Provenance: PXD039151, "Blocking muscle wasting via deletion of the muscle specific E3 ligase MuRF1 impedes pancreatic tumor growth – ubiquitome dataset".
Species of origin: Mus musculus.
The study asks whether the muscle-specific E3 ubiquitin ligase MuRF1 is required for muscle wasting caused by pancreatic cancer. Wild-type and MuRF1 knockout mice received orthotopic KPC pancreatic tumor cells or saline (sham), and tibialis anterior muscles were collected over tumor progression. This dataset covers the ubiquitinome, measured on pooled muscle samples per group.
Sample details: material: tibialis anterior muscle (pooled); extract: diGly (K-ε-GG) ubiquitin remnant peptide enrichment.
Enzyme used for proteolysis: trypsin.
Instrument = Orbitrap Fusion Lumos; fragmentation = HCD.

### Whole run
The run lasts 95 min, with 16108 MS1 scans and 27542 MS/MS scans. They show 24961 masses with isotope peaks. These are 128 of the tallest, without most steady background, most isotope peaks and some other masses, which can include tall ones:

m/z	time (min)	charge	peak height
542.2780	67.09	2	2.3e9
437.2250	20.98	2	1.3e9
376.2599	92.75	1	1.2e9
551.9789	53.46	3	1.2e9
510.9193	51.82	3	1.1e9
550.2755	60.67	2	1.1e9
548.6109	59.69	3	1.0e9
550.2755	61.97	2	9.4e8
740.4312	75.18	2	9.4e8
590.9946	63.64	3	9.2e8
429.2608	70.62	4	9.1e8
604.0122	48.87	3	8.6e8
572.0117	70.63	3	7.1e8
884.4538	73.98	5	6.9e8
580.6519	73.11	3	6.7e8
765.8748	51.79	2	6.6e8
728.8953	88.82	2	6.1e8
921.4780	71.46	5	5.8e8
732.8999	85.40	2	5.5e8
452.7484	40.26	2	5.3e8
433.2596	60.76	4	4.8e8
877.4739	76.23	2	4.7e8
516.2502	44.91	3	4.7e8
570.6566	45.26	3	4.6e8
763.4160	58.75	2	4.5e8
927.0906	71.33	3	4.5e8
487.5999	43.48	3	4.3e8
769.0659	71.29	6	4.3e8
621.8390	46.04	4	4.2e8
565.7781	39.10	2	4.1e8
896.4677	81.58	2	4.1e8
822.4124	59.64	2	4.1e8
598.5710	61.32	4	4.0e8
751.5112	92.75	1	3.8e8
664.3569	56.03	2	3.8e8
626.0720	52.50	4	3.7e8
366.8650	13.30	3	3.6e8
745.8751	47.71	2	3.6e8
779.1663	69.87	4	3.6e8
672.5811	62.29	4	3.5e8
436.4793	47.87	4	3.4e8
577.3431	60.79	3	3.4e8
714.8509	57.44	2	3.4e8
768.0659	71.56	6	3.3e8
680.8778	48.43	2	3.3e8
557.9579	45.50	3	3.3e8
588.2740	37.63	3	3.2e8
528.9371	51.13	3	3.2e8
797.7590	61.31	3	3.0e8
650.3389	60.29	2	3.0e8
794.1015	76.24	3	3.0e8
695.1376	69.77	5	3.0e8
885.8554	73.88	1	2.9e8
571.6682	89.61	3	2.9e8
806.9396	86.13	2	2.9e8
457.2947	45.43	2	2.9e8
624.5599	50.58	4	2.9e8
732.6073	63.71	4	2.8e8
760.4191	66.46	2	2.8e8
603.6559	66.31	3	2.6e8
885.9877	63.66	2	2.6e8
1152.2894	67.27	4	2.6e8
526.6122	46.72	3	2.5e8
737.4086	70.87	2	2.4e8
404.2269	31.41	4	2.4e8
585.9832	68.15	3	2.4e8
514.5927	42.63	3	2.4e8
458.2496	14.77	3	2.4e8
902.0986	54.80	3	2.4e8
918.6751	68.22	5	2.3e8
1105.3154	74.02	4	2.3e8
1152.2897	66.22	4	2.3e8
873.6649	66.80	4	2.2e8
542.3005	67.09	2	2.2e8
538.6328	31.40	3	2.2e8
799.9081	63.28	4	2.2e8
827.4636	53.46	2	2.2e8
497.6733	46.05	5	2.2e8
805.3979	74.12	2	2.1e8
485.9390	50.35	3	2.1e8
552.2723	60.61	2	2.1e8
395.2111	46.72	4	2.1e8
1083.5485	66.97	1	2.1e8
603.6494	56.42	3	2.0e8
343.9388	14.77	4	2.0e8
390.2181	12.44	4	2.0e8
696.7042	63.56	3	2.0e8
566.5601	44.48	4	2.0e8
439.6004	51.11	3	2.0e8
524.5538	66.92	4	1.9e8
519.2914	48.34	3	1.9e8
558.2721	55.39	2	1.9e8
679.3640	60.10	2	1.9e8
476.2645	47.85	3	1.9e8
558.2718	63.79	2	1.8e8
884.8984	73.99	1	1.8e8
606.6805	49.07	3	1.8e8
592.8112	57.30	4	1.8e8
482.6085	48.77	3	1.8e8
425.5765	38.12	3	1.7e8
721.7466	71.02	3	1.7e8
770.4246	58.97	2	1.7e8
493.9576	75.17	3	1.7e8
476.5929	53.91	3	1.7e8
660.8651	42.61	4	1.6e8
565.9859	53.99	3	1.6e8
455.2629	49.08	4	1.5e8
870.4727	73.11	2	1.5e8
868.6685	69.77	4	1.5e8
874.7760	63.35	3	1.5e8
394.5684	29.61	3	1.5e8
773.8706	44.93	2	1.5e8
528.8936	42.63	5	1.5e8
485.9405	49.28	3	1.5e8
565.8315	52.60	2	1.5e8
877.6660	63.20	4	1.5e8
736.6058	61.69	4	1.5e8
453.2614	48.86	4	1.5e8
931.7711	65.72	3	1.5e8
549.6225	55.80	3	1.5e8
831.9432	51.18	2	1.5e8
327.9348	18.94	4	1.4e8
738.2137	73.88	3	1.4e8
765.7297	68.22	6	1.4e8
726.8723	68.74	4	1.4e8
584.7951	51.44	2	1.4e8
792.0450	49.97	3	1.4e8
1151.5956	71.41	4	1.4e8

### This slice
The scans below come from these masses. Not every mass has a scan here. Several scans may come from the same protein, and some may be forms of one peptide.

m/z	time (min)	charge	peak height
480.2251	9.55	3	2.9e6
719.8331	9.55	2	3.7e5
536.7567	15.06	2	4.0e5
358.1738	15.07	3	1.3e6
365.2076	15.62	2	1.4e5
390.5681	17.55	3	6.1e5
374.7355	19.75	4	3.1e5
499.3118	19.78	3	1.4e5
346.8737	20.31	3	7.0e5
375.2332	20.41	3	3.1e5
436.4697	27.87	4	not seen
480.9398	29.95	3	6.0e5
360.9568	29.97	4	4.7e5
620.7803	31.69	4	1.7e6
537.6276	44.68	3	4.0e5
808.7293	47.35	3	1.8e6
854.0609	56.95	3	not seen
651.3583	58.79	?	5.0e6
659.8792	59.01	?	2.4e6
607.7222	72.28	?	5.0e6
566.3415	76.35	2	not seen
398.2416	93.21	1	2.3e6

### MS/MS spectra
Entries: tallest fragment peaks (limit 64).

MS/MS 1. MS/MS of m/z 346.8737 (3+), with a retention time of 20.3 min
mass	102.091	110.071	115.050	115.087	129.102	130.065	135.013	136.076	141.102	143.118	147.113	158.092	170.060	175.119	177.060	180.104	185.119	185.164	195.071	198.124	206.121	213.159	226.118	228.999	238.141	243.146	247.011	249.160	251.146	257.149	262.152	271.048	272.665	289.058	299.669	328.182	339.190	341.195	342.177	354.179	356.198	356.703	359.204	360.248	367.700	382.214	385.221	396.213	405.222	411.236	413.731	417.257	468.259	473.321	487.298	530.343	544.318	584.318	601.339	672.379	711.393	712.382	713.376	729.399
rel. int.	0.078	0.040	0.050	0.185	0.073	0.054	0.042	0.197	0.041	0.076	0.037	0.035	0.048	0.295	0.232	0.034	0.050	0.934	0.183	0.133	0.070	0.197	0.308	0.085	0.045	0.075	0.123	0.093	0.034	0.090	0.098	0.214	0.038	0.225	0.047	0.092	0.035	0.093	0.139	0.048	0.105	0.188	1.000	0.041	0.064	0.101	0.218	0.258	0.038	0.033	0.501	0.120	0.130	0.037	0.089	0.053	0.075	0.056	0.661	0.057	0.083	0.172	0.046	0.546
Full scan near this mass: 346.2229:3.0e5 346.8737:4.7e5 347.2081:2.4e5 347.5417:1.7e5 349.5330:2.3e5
Annotated peaks: 158.092 y1-NH3, 175.119 y1, 180.104 y3^2, 185.164 a2, 198.124 internal-PQ-CO, 213.159 b2, 226.118 internal-PQ, 262.152 y2, 341.195 prec-NH3^3, 342.177 y3-NH3, 356.198 y5-H2O^2, 359.204 y3, 413.731 y6^2, 468.259 internal-PQK[GG], 584.318 y4-NH3, 601.339 y4, 711.393 y5-H2O, 729.399 y5
Proposed peptide: IVPQK[GG]PSR 99%

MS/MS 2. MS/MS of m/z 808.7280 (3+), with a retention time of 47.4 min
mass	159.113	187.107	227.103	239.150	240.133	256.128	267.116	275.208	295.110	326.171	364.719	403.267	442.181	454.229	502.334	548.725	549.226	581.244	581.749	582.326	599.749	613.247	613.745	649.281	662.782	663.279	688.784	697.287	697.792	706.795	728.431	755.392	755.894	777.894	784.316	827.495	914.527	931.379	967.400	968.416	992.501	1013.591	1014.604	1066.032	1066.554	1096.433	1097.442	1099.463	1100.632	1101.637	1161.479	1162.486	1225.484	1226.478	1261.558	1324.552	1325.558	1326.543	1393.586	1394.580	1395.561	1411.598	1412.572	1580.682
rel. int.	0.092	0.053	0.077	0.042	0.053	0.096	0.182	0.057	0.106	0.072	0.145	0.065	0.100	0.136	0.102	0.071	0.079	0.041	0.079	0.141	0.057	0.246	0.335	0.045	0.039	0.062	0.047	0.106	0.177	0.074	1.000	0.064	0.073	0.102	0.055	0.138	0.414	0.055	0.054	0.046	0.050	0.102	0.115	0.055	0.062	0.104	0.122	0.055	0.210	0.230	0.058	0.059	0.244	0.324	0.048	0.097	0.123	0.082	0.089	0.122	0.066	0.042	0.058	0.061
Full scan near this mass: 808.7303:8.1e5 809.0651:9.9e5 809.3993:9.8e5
Annotated peaks: 159.113 internal-VS-CO, 187.107 internal-VS, 227.103 internal-PE, 267.116 a2, 275.208 y2, 295.110 b2, 326.171 internal-VPE, 364.719 y6^2, 403.267 y3, 442.181 b3, 454.229 internal-PEVQ, 502.334 y4, 548.725 b9^2, 549.226 b9^2 isotope, 582.326 internal-PEVQK, 613.247 b10^2, 613.745 b10^2 isotope, 662.782 b11^2, 663.279 b11^2 isotope, 697.287 b12-H2O^2, 697.792 b12-H2O^2 isotope, 728.431 y6, 827.495 y7, 914.527 y8, 967.400 b8, 1013.591 y9, 1096.433 b9, 1097.442 b9 isotope, 1100.632 y10, 1101.637 y10 isotope, 1161.479 b10-CH4SO, 1162.486 b10-CH4SO isotope, 1225.484 b10, 1226.478 b10 isotope, 1324.552 b11, 1325.558 b11 isotope, 1393.586 b12-H2O, 1394.580 b12-H2O isotope, 1411.598 b12
Proposed peptide: M[Oxidation]FFASHTEEEVSVSVPEVQKK 99%

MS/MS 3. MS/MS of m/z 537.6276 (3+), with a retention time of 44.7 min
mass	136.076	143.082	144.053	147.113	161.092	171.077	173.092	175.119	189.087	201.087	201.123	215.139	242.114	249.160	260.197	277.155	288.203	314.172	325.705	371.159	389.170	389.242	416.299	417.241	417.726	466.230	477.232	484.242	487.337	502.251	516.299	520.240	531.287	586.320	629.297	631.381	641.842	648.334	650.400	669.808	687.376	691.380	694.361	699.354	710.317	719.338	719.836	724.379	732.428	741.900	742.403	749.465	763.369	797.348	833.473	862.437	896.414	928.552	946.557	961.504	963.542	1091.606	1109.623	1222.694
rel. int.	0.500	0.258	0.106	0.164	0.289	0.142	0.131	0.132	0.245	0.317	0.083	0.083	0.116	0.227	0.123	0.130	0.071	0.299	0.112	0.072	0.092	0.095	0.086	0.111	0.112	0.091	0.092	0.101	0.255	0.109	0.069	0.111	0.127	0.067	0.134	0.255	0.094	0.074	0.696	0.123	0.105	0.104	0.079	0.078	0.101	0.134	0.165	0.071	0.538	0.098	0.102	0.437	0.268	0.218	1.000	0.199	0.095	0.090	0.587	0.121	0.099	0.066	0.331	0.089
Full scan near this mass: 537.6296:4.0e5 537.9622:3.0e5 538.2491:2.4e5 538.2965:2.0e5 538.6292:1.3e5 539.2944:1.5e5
Annotated peaks: 136.076 imm Y, 147.113 y1, 161.092 a2, 171.077 b2-H2O, 173.092 internal-TA, 189.087 b2, 201.087 internal-AE, 215.139 internal-LT, 242.114 b3-H2O, 249.160 internal-LY-CO, 260.197 y2, 277.155 internal-LY, 314.172 internal-AEL, 371.159 b4-H2O, 389.170 b4, 389.242 y3, 417.241 y6^2, 477.232 internal-AELY, 484.242 b5-H2O, 502.251 b5, 586.320 internal-TK[GG]EI, 631.381 y4, 724.379 b12-NH3^2, 732.428 y5, 833.473 y6, 928.552 y7-H2O, 946.557 y7, 1091.606 y8-H2O, 1109.623 y8, 1222.694 y9
Proposed peptide: STAELYLTTK[GG]EIK 99%

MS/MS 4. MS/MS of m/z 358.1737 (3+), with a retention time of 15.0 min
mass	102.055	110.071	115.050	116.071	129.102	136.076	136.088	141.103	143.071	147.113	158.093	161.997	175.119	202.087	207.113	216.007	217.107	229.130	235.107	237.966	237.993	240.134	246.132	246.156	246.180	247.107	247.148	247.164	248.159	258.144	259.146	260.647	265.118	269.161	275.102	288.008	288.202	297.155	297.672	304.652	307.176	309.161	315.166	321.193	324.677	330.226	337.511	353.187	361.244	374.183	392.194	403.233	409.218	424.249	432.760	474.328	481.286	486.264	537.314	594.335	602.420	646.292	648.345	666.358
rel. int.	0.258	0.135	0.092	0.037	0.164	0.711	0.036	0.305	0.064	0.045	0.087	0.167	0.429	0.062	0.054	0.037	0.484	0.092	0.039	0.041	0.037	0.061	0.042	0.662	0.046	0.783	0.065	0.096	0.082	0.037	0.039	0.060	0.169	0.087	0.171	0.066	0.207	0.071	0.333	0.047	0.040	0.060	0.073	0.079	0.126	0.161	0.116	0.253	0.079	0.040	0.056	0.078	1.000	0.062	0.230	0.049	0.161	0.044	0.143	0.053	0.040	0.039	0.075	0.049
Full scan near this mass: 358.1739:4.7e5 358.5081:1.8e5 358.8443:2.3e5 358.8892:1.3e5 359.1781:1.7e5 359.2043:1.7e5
Annotated peaks: 102.055 a1, 136.076 imm Y, 158.093 y1-NH3, 175.119 y1, 229.130 y2-NH3, 246.156 y2, 265.118 a2, 275.102 b2-H2O, 392.194 y3-NH3, 409.218 y3, 646.292 b4-H2O
Proposed peptide: EYEK[GG]YAR 90%

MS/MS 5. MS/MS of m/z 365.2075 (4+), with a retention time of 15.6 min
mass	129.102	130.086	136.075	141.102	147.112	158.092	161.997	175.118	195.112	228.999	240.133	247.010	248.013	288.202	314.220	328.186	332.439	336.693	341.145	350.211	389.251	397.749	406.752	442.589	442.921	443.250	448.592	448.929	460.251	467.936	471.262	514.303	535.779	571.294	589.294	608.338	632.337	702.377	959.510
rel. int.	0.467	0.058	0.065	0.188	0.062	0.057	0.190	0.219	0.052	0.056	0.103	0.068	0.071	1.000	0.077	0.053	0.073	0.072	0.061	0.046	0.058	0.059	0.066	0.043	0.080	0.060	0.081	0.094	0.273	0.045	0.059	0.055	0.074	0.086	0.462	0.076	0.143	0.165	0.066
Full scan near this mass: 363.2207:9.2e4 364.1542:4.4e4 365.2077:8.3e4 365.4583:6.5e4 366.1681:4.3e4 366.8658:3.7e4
Annotated peaks: 129.102 b2^2, 158.092 y1-NH3, 175.118 y1, 288.202 y2, 460.251 y4, 514.303 b4, 571.294 y5-H2O, 589.294 y5, 702.377 y6
Proposed peptide: KKQEK[GG]IEGDLR 80%; else KK[GG]QEKIEGDLR 10%; else K[GG]KQEKIEGDLR 5%
The peaks do not settle the modification site.

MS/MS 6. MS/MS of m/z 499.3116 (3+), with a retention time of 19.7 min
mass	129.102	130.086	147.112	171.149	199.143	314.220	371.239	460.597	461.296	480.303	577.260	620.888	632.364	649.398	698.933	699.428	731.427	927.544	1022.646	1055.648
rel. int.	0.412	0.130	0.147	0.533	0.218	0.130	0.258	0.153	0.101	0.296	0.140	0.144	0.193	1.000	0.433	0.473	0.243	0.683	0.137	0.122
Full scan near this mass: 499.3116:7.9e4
Annotated peaks: 129.102 y1-H2O, 130.086 y1-NH3, 147.112 y1, 171.149 a2, 199.143 b2, 371.239 internal-K[GG]K, 632.364 y5, 649.398 y10^2, 698.933 y11^2, 731.427 y6, 927.544 y8, 1055.648 y9
Proposed peptide: VVK[GG]KPVVEKVEK 90%; else VVKK[GG]PVVEKVEK 5%
The peaks do not settle the modification site.

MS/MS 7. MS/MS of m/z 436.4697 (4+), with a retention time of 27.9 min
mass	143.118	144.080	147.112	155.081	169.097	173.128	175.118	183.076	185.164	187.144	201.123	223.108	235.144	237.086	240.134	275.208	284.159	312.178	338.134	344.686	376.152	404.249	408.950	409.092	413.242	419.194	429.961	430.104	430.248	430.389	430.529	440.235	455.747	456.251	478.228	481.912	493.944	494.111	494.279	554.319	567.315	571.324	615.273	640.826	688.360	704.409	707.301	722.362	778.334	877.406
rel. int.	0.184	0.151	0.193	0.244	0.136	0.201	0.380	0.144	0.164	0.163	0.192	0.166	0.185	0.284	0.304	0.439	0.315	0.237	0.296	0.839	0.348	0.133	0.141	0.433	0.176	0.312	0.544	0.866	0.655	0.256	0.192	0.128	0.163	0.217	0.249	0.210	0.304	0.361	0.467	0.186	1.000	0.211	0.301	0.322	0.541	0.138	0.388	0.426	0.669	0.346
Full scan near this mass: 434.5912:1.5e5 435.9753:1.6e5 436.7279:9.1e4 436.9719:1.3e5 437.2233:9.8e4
Annotated peaks: 147.112 y1, 183.076 b2-H2O, 275.208 y2, 284.159 y4^2, 404.249 y3, 481.912 y11^3, 567.315 y4, 640.826 y10^2, 722.362 y11^2, 877.406 b7
Proposed peptide: EAVYEREEAVYEKK 99%

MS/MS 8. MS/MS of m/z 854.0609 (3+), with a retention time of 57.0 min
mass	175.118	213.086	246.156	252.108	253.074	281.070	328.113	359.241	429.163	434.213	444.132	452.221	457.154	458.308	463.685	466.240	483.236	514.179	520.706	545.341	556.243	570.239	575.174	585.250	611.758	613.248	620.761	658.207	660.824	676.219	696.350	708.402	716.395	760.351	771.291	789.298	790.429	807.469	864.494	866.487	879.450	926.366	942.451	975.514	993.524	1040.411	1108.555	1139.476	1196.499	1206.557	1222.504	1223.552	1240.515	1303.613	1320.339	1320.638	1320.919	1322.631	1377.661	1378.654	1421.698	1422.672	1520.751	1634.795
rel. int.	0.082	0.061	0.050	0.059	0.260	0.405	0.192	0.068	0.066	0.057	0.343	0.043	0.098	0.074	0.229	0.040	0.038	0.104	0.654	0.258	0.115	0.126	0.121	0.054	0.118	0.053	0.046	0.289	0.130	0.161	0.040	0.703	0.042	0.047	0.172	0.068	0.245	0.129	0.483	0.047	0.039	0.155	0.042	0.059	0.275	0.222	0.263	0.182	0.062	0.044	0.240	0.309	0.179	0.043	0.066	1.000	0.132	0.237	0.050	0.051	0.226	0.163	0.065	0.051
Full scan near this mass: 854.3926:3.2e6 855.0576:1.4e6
Annotated peaks: 175.118 y1, 213.086 internal-PD, 246.156 y2, 252.108 internal-HN, 253.074 a2, 281.070 b2, 328.113 internal-PDD, 359.241 y3, 429.163 internal-TPDD, 444.132 b3, 452.221 internal-HNVT, 457.154 internal-PDDE, 458.308 y4, 463.685 b7^2, 466.240 internal-TIHN, 483.236 internal-MTIH, 514.179 internal-PDDEG, 520.706 b8^2, 545.341 y5, 570.239 b9^2, 575.174 b4, 611.758 b10-H2O^2, 613.248 internal-PDDEGV, 620.761 b10^2, 658.207 b5-H2O, 660.824 y12^2, 676.219 b5, 708.402 y6, 771.291 b6-H2O, 789.298 b6, 807.469 y7, 864.494 y8, 926.366 b7, 975.514 y9-H2O, 993.524 y9, 1040.411 b8, 1108.555 y10, 1139.476 b9, 1206.557 y11-NH3, 1222.504 b10-H2O, 1240.515 b10, 1303.613 y12-NH3, 1320.638 y12, 1421.698 y13, 1520.751 y14, 1634.795 y15
Proposed peptide: C[Pyro-carbamidomethyl]HYMTIHNVTPDDEGVYSVIAR 75%; else something else 25%

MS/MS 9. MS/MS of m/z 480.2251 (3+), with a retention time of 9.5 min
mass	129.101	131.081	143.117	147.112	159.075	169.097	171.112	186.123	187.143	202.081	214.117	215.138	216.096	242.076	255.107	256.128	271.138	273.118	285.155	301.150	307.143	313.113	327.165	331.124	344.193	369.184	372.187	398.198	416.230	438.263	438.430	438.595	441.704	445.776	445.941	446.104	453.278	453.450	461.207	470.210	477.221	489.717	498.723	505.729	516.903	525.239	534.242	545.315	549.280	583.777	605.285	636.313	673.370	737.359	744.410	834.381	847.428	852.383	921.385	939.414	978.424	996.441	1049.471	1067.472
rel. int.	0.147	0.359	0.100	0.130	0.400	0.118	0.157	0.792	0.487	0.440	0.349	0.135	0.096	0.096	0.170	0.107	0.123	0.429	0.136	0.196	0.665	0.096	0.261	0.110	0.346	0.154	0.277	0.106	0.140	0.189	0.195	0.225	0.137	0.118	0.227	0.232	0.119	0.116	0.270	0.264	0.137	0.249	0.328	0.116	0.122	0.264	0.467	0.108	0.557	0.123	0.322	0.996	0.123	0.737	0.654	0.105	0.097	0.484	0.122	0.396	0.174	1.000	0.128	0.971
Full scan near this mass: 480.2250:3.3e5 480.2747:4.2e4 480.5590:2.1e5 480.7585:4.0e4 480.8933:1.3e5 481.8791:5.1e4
Annotated peaks: 129.101 y1-H2O, 131.081 a2, 143.117 internal-VA-CO, 147.112 y1, 159.075 b2, 171.112 internal-VA, 186.123 internal-NV-CO, 202.081 internal-SN, 214.117 internal-NV, 216.096 internal-AGS, 255.107 b3-H2O, 273.118 b3, 285.155 internal-NVA, 301.150 internal-SNV, 307.143 y2, 331.124 internal-AGSD, 344.193 a4, 369.184 y5^2, 372.187 b4, 461.207 y7-H2O^2, 470.210 y7^2, 489.717 y8-H2O^2, 498.723 y8^2, 525.239 y9-H2O^2, 534.242 y9^2, 549.280 y3, 583.777 y10^2, 636.313 y4, 737.359 y5, 834.381 y6-H2O, 852.383 y6, 939.414 y7, 978.424 y8-H2O, 996.441 y8, 1049.471 y9-H2O, 1067.472 y9
Proposed peptide: ASNVAGSDTSK[GG]C[Carbamidomethyl]K 99%

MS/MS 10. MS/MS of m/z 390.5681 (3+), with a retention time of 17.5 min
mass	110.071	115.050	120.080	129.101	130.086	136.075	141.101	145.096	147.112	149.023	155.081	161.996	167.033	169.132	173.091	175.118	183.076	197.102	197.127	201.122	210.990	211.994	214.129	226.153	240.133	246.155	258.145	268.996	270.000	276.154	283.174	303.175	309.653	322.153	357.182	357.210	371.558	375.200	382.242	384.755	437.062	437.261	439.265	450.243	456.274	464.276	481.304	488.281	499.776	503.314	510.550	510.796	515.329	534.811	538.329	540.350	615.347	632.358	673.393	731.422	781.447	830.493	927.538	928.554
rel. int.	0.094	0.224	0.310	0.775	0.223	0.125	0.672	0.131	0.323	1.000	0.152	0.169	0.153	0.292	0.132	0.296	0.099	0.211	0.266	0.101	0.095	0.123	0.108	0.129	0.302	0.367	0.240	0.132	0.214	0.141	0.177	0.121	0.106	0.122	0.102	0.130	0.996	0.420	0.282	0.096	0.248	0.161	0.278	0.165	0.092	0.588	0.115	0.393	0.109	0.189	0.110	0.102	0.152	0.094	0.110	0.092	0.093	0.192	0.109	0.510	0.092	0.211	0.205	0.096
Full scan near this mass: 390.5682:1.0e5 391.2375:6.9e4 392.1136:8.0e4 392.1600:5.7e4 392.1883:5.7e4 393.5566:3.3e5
Relative to scan 6, the neutral mass is about 326.23 Da lighter. Shared peaks include that scan's y1, y5, y6 and y8.
Annotated peaks: 129.101 y1-H2O, 130.086 y1-NH3, 147.112 y1, 258.145 y2-H2O, 276.154 y2, 357.210 y3-H2O, 439.265 b3, 464.276 y8^2, 503.314 y4, 538.329 b4, 632.358 y5, 731.422 y6, 830.493 y7, 927.538 y8
Proposed peptide: K[GG]PVVEKVEK 99%

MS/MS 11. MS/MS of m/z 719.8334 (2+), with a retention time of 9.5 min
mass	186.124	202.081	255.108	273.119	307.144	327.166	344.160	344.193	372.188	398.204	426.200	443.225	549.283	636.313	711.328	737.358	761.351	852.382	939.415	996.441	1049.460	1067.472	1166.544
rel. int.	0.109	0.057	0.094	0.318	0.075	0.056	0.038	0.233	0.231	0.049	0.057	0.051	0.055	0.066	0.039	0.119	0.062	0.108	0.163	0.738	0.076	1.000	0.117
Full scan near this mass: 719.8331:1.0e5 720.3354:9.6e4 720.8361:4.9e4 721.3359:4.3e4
The same neutral mass as scan 9, at another charge and at about the same time. Recurring here: scan 9's y2, y3, y4, y5, y6, y7, y8 and y9.
Annotated peaks: 202.081 internal-SN, 255.108 b3-H2O, 273.119 b3, 307.144 y2, 344.193 a4, 372.188 b4, 426.200 b5-NH3, 443.225 b5, 549.283 y3, 636.313 y4, 711.328 prec-NH3^2, 737.358 y5, 852.382 y6, 939.415 y7, 996.441 y8, 1049.460 y9-H2O, 1067.472 y9, 1166.544 y10
Proposed peptide: ASNVAGSDTSK[GG]C[Carbamidomethyl]K 99%

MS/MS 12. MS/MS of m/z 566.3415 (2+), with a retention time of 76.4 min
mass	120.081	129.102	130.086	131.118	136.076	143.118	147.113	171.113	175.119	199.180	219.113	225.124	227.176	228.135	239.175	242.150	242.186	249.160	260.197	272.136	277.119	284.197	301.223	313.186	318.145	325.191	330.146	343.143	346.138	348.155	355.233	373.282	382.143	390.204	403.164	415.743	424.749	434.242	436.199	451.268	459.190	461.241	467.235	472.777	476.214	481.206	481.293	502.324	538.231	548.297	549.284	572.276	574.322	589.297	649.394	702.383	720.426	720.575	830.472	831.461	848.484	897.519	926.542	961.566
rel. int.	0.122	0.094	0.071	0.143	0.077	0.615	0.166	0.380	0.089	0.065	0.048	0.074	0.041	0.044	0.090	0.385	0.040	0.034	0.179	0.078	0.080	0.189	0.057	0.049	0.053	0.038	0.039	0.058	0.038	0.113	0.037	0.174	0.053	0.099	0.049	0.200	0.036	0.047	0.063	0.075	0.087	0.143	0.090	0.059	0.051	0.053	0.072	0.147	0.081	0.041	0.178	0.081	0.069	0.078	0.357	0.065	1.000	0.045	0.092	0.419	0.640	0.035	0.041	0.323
Annotated peaks: 120.081 imm F, 129.102 y1-H2O, 130.086 y1-NH3, 143.118 a2, 147.113 y1, 171.113 b2, 199.180 internal-LL-CO, 219.113 internal-AF, 227.176 internal-LL, 242.150 internal-LQ, 242.186 y2-H2O, 260.197 y2, 277.119 internal-FE, 284.197 b3, 313.186 internal-LQA, 330.146 internal-AFE-H2O, 348.155 internal-AFE, 355.233 internal-LLQ, 373.282 y3, 390.204 internal-FEL, 415.743 y7-H2O^2, 424.749 y7^2, 461.241 internal-AFEL, 472.777 y8-NH3^2, 476.214 internal-QAFE, 481.293 y8^2, 502.324 y4, 649.394 y5, 720.426 y6, 830.472 y7-H2O, 831.461 y7-NH3, 848.484 y7, 961.566 y8
Proposed peptide: GLLQAFELLK 99%

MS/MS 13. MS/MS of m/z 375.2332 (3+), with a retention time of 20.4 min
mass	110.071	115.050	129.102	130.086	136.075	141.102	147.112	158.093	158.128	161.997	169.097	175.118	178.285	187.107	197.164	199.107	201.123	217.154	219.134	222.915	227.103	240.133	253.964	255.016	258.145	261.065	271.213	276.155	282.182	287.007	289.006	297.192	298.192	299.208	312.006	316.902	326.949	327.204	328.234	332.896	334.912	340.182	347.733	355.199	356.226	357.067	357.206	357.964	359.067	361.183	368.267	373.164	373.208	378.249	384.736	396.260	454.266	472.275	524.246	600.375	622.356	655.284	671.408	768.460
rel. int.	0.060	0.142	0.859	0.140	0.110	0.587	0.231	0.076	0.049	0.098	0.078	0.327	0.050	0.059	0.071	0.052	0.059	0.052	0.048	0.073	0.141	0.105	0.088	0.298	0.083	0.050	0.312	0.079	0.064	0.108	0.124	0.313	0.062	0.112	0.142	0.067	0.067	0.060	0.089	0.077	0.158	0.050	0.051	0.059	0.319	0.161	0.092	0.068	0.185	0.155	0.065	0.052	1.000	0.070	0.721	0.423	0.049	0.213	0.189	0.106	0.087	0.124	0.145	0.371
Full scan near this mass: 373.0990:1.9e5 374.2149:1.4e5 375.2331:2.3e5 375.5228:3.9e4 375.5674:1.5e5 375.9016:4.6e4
Annotated peaks: 129.102 y1-H2O, 130.086 y1-NH3, 147.112 y1, 187.107 y3^2, 258.145 y2-H2O, 276.155 y2, 282.182 internal-IPA, 297.192 internal-PAK, 299.208 internal-AKV, 327.204 y6-H2O^2, 328.234 a2, 355.199 y3-H2O, 356.226 b2, 373.208 y3, 384.736 y7^2, 396.260 internal-PAKV, 454.266 y4-H2O, 472.275 y4, 600.375 y5, 622.356 internal-PAKVPE, 671.408 y6, 768.460 y7
Proposed peptide: K[GG]IPAKVPEK 99%

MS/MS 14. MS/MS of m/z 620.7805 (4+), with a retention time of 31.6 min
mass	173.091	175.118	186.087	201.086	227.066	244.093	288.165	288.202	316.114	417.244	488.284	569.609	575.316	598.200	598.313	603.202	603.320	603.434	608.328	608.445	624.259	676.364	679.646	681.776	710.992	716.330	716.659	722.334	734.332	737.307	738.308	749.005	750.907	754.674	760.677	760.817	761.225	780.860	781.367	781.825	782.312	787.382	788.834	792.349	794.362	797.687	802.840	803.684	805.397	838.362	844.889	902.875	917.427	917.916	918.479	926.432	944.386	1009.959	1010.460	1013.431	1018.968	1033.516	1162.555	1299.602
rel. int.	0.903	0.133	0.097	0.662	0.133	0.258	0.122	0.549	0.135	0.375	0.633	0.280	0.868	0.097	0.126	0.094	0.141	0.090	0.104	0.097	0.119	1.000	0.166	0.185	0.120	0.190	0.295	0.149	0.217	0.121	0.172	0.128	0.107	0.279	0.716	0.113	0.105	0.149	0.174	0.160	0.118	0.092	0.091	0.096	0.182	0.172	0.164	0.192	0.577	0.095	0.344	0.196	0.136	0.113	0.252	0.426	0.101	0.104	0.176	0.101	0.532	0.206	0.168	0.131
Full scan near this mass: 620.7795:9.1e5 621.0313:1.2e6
Annotated peaks: 173.091 a2, 175.118 y1, 186.087 internal-QG, 201.086 b2, 244.093 internal-DQ, 288.165 y5^2, 288.202 y2, 316.114 b3, 417.244 y3, 488.284 y4, 575.316 y5, 676.364 y6, 679.646 y17^3, 722.334 y18^3, 760.677 y19^3, 781.825 b13^2, 787.382 y7-H2O, 794.362 y13^2, 803.684 y20^3, 805.397 y7, 838.362 b14^2, 844.889 y14^2, 902.875 b15^2, 917.427 y15-H2O^2, 917.916 y15-NH3^2, 918.479 y8, 926.432 y15^2, 944.386 b16-H2O^2, 1009.959 y17-H2O^2, 1010.460 y17-NH3^2, 1018.968 y17^2, 1033.516 y9, 1162.555 y10, 1299.602 y11
Proposed peptide: AEDQGQYTC[Carbamidomethyl]KHEDLETSAELR 99%

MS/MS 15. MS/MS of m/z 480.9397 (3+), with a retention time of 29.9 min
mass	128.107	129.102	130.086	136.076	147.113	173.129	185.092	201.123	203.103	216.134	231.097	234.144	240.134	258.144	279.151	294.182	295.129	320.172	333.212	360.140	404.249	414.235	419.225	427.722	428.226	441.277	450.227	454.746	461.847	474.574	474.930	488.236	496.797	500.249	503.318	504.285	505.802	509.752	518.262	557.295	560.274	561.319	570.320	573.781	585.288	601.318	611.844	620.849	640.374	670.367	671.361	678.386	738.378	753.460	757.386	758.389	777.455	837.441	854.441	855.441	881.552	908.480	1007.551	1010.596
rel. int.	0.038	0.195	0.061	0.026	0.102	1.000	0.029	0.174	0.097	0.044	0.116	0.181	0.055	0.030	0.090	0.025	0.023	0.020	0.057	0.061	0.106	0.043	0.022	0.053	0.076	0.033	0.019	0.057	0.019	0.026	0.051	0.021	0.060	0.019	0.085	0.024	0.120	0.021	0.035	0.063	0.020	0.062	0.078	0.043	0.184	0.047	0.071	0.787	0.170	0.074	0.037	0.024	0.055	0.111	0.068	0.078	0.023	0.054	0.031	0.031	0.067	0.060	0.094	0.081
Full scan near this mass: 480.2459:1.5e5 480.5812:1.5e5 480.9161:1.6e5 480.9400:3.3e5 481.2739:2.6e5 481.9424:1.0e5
Annotated peaks: 129.102 y1-H2O, 130.086 y1-NH3, 147.113 y1, 173.129 a2, 201.123 b2, 203.103 internal-TE-CO, 216.134 y2-H2O, 231.097 internal-TE, 234.144 y2, 240.134 internal-EK-H2O, 258.144 internal-EK, 333.212 y3, 360.140 internal-TEE, 404.249 y4, 414.235 y11^3, 441.277 y8^2, 474.930 prec-H2O^3, 488.236 internal-TEEK, 496.797 y9-H2O^2, 503.318 y5, 505.802 y9^2, 561.319 y10-H2O^2, 570.320 y10^2, 611.844 y11-H2O^2, 620.849 y11^2, 640.374 y6, 753.460 y7, 881.552 y8, 1010.596 y9
Proposed peptide: TVTEEKIHVAVSK 99%

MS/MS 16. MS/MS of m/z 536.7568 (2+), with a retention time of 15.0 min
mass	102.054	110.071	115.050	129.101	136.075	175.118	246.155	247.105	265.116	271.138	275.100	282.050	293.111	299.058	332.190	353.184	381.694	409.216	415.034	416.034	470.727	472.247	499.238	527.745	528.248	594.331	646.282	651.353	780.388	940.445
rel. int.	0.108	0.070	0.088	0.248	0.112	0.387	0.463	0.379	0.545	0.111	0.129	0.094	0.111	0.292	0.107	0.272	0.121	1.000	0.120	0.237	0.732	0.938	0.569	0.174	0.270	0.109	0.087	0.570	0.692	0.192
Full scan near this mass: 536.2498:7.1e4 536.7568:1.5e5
The same neutral mass as scan 4, in a different charge state and at about the same time. Recurring here: that scan's y1, y2 and y3.
Annotated peaks: 102.054 a1, 136.075 imm Y, 175.118 y1, 246.155 y2, 265.116 a2, 275.100 b2-H2O, 293.111 b2, 381.694 y5-H2O^2, 409.216 y3, 527.745 prec-H2O^2, 646.282 b4-H2O, 651.353 y4, 780.388 y5
Proposed peptide: EYEK[GG]YAR 99%

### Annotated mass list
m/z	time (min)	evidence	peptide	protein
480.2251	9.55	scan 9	ASNVAGSDTSK[GG]C[Carbamidomethyl]K	Ttn
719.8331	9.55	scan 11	ASNVAGSDTSK[GG]C[Carbamidomethyl]K	Ttn
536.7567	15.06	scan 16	EYEK[GG]YAR	Ttn
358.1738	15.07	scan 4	EYEK[GG]YAR	Ttn
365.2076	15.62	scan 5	KKQEK[GG]IEGDLR (site uncertain)	Ttn
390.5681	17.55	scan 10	K[GG]PVVEKVEK	Ttn
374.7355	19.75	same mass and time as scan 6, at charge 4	VVK[GG]KPVVEKVEK (site uncertain)	Ttn
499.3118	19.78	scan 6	VVK[GG]KPVVEKVEK (site uncertain)	Ttn
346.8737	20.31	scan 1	IVPQK[GG]PSR	Ttn
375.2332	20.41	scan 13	K[GG]IPAKVPEK	Ttn
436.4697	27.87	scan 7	EAVYEREEAVYEKK	Ttn
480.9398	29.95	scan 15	TVTEEKIHVAVSK	Ttn
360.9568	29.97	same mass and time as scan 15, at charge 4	TVTEEKIHVAVSK	Ttn
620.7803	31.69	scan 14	AEDQGQYTC[Carbamidomethyl]KHEDLETSAELR	Ttn
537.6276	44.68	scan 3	STAELYLTTK[GG]EIK	Ttn
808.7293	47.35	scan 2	M[Oxidation]FFASHTEEEVSVSVPEVQKK	Ttn
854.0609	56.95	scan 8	C[Pyro-carbamidomethyl]HYMTIHNVTPDDEGVYSVIAR (uncertain)	Ttn, if the peptide is right
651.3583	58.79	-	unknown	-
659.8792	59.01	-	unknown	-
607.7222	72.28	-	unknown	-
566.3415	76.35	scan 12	GLLQAFELLK	Ttn
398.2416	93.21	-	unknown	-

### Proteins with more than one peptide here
- Scans 1, 2, 3, 4, 5, 6, 7, 9, 10, 11, 12, 13, 14, 15 and 16: 13 peptides of Titin (Ttn, A2ASS6). These scans cover residues 9308-9320, 9436-9446, 9478-9484, 9493-9502, 9696-9716, 9805-9817, 9941-9954, 10051-10059, 10066-10077, 10099-10106 and 10133-10166 of its 35213 residues. Scan 8 may belong here too.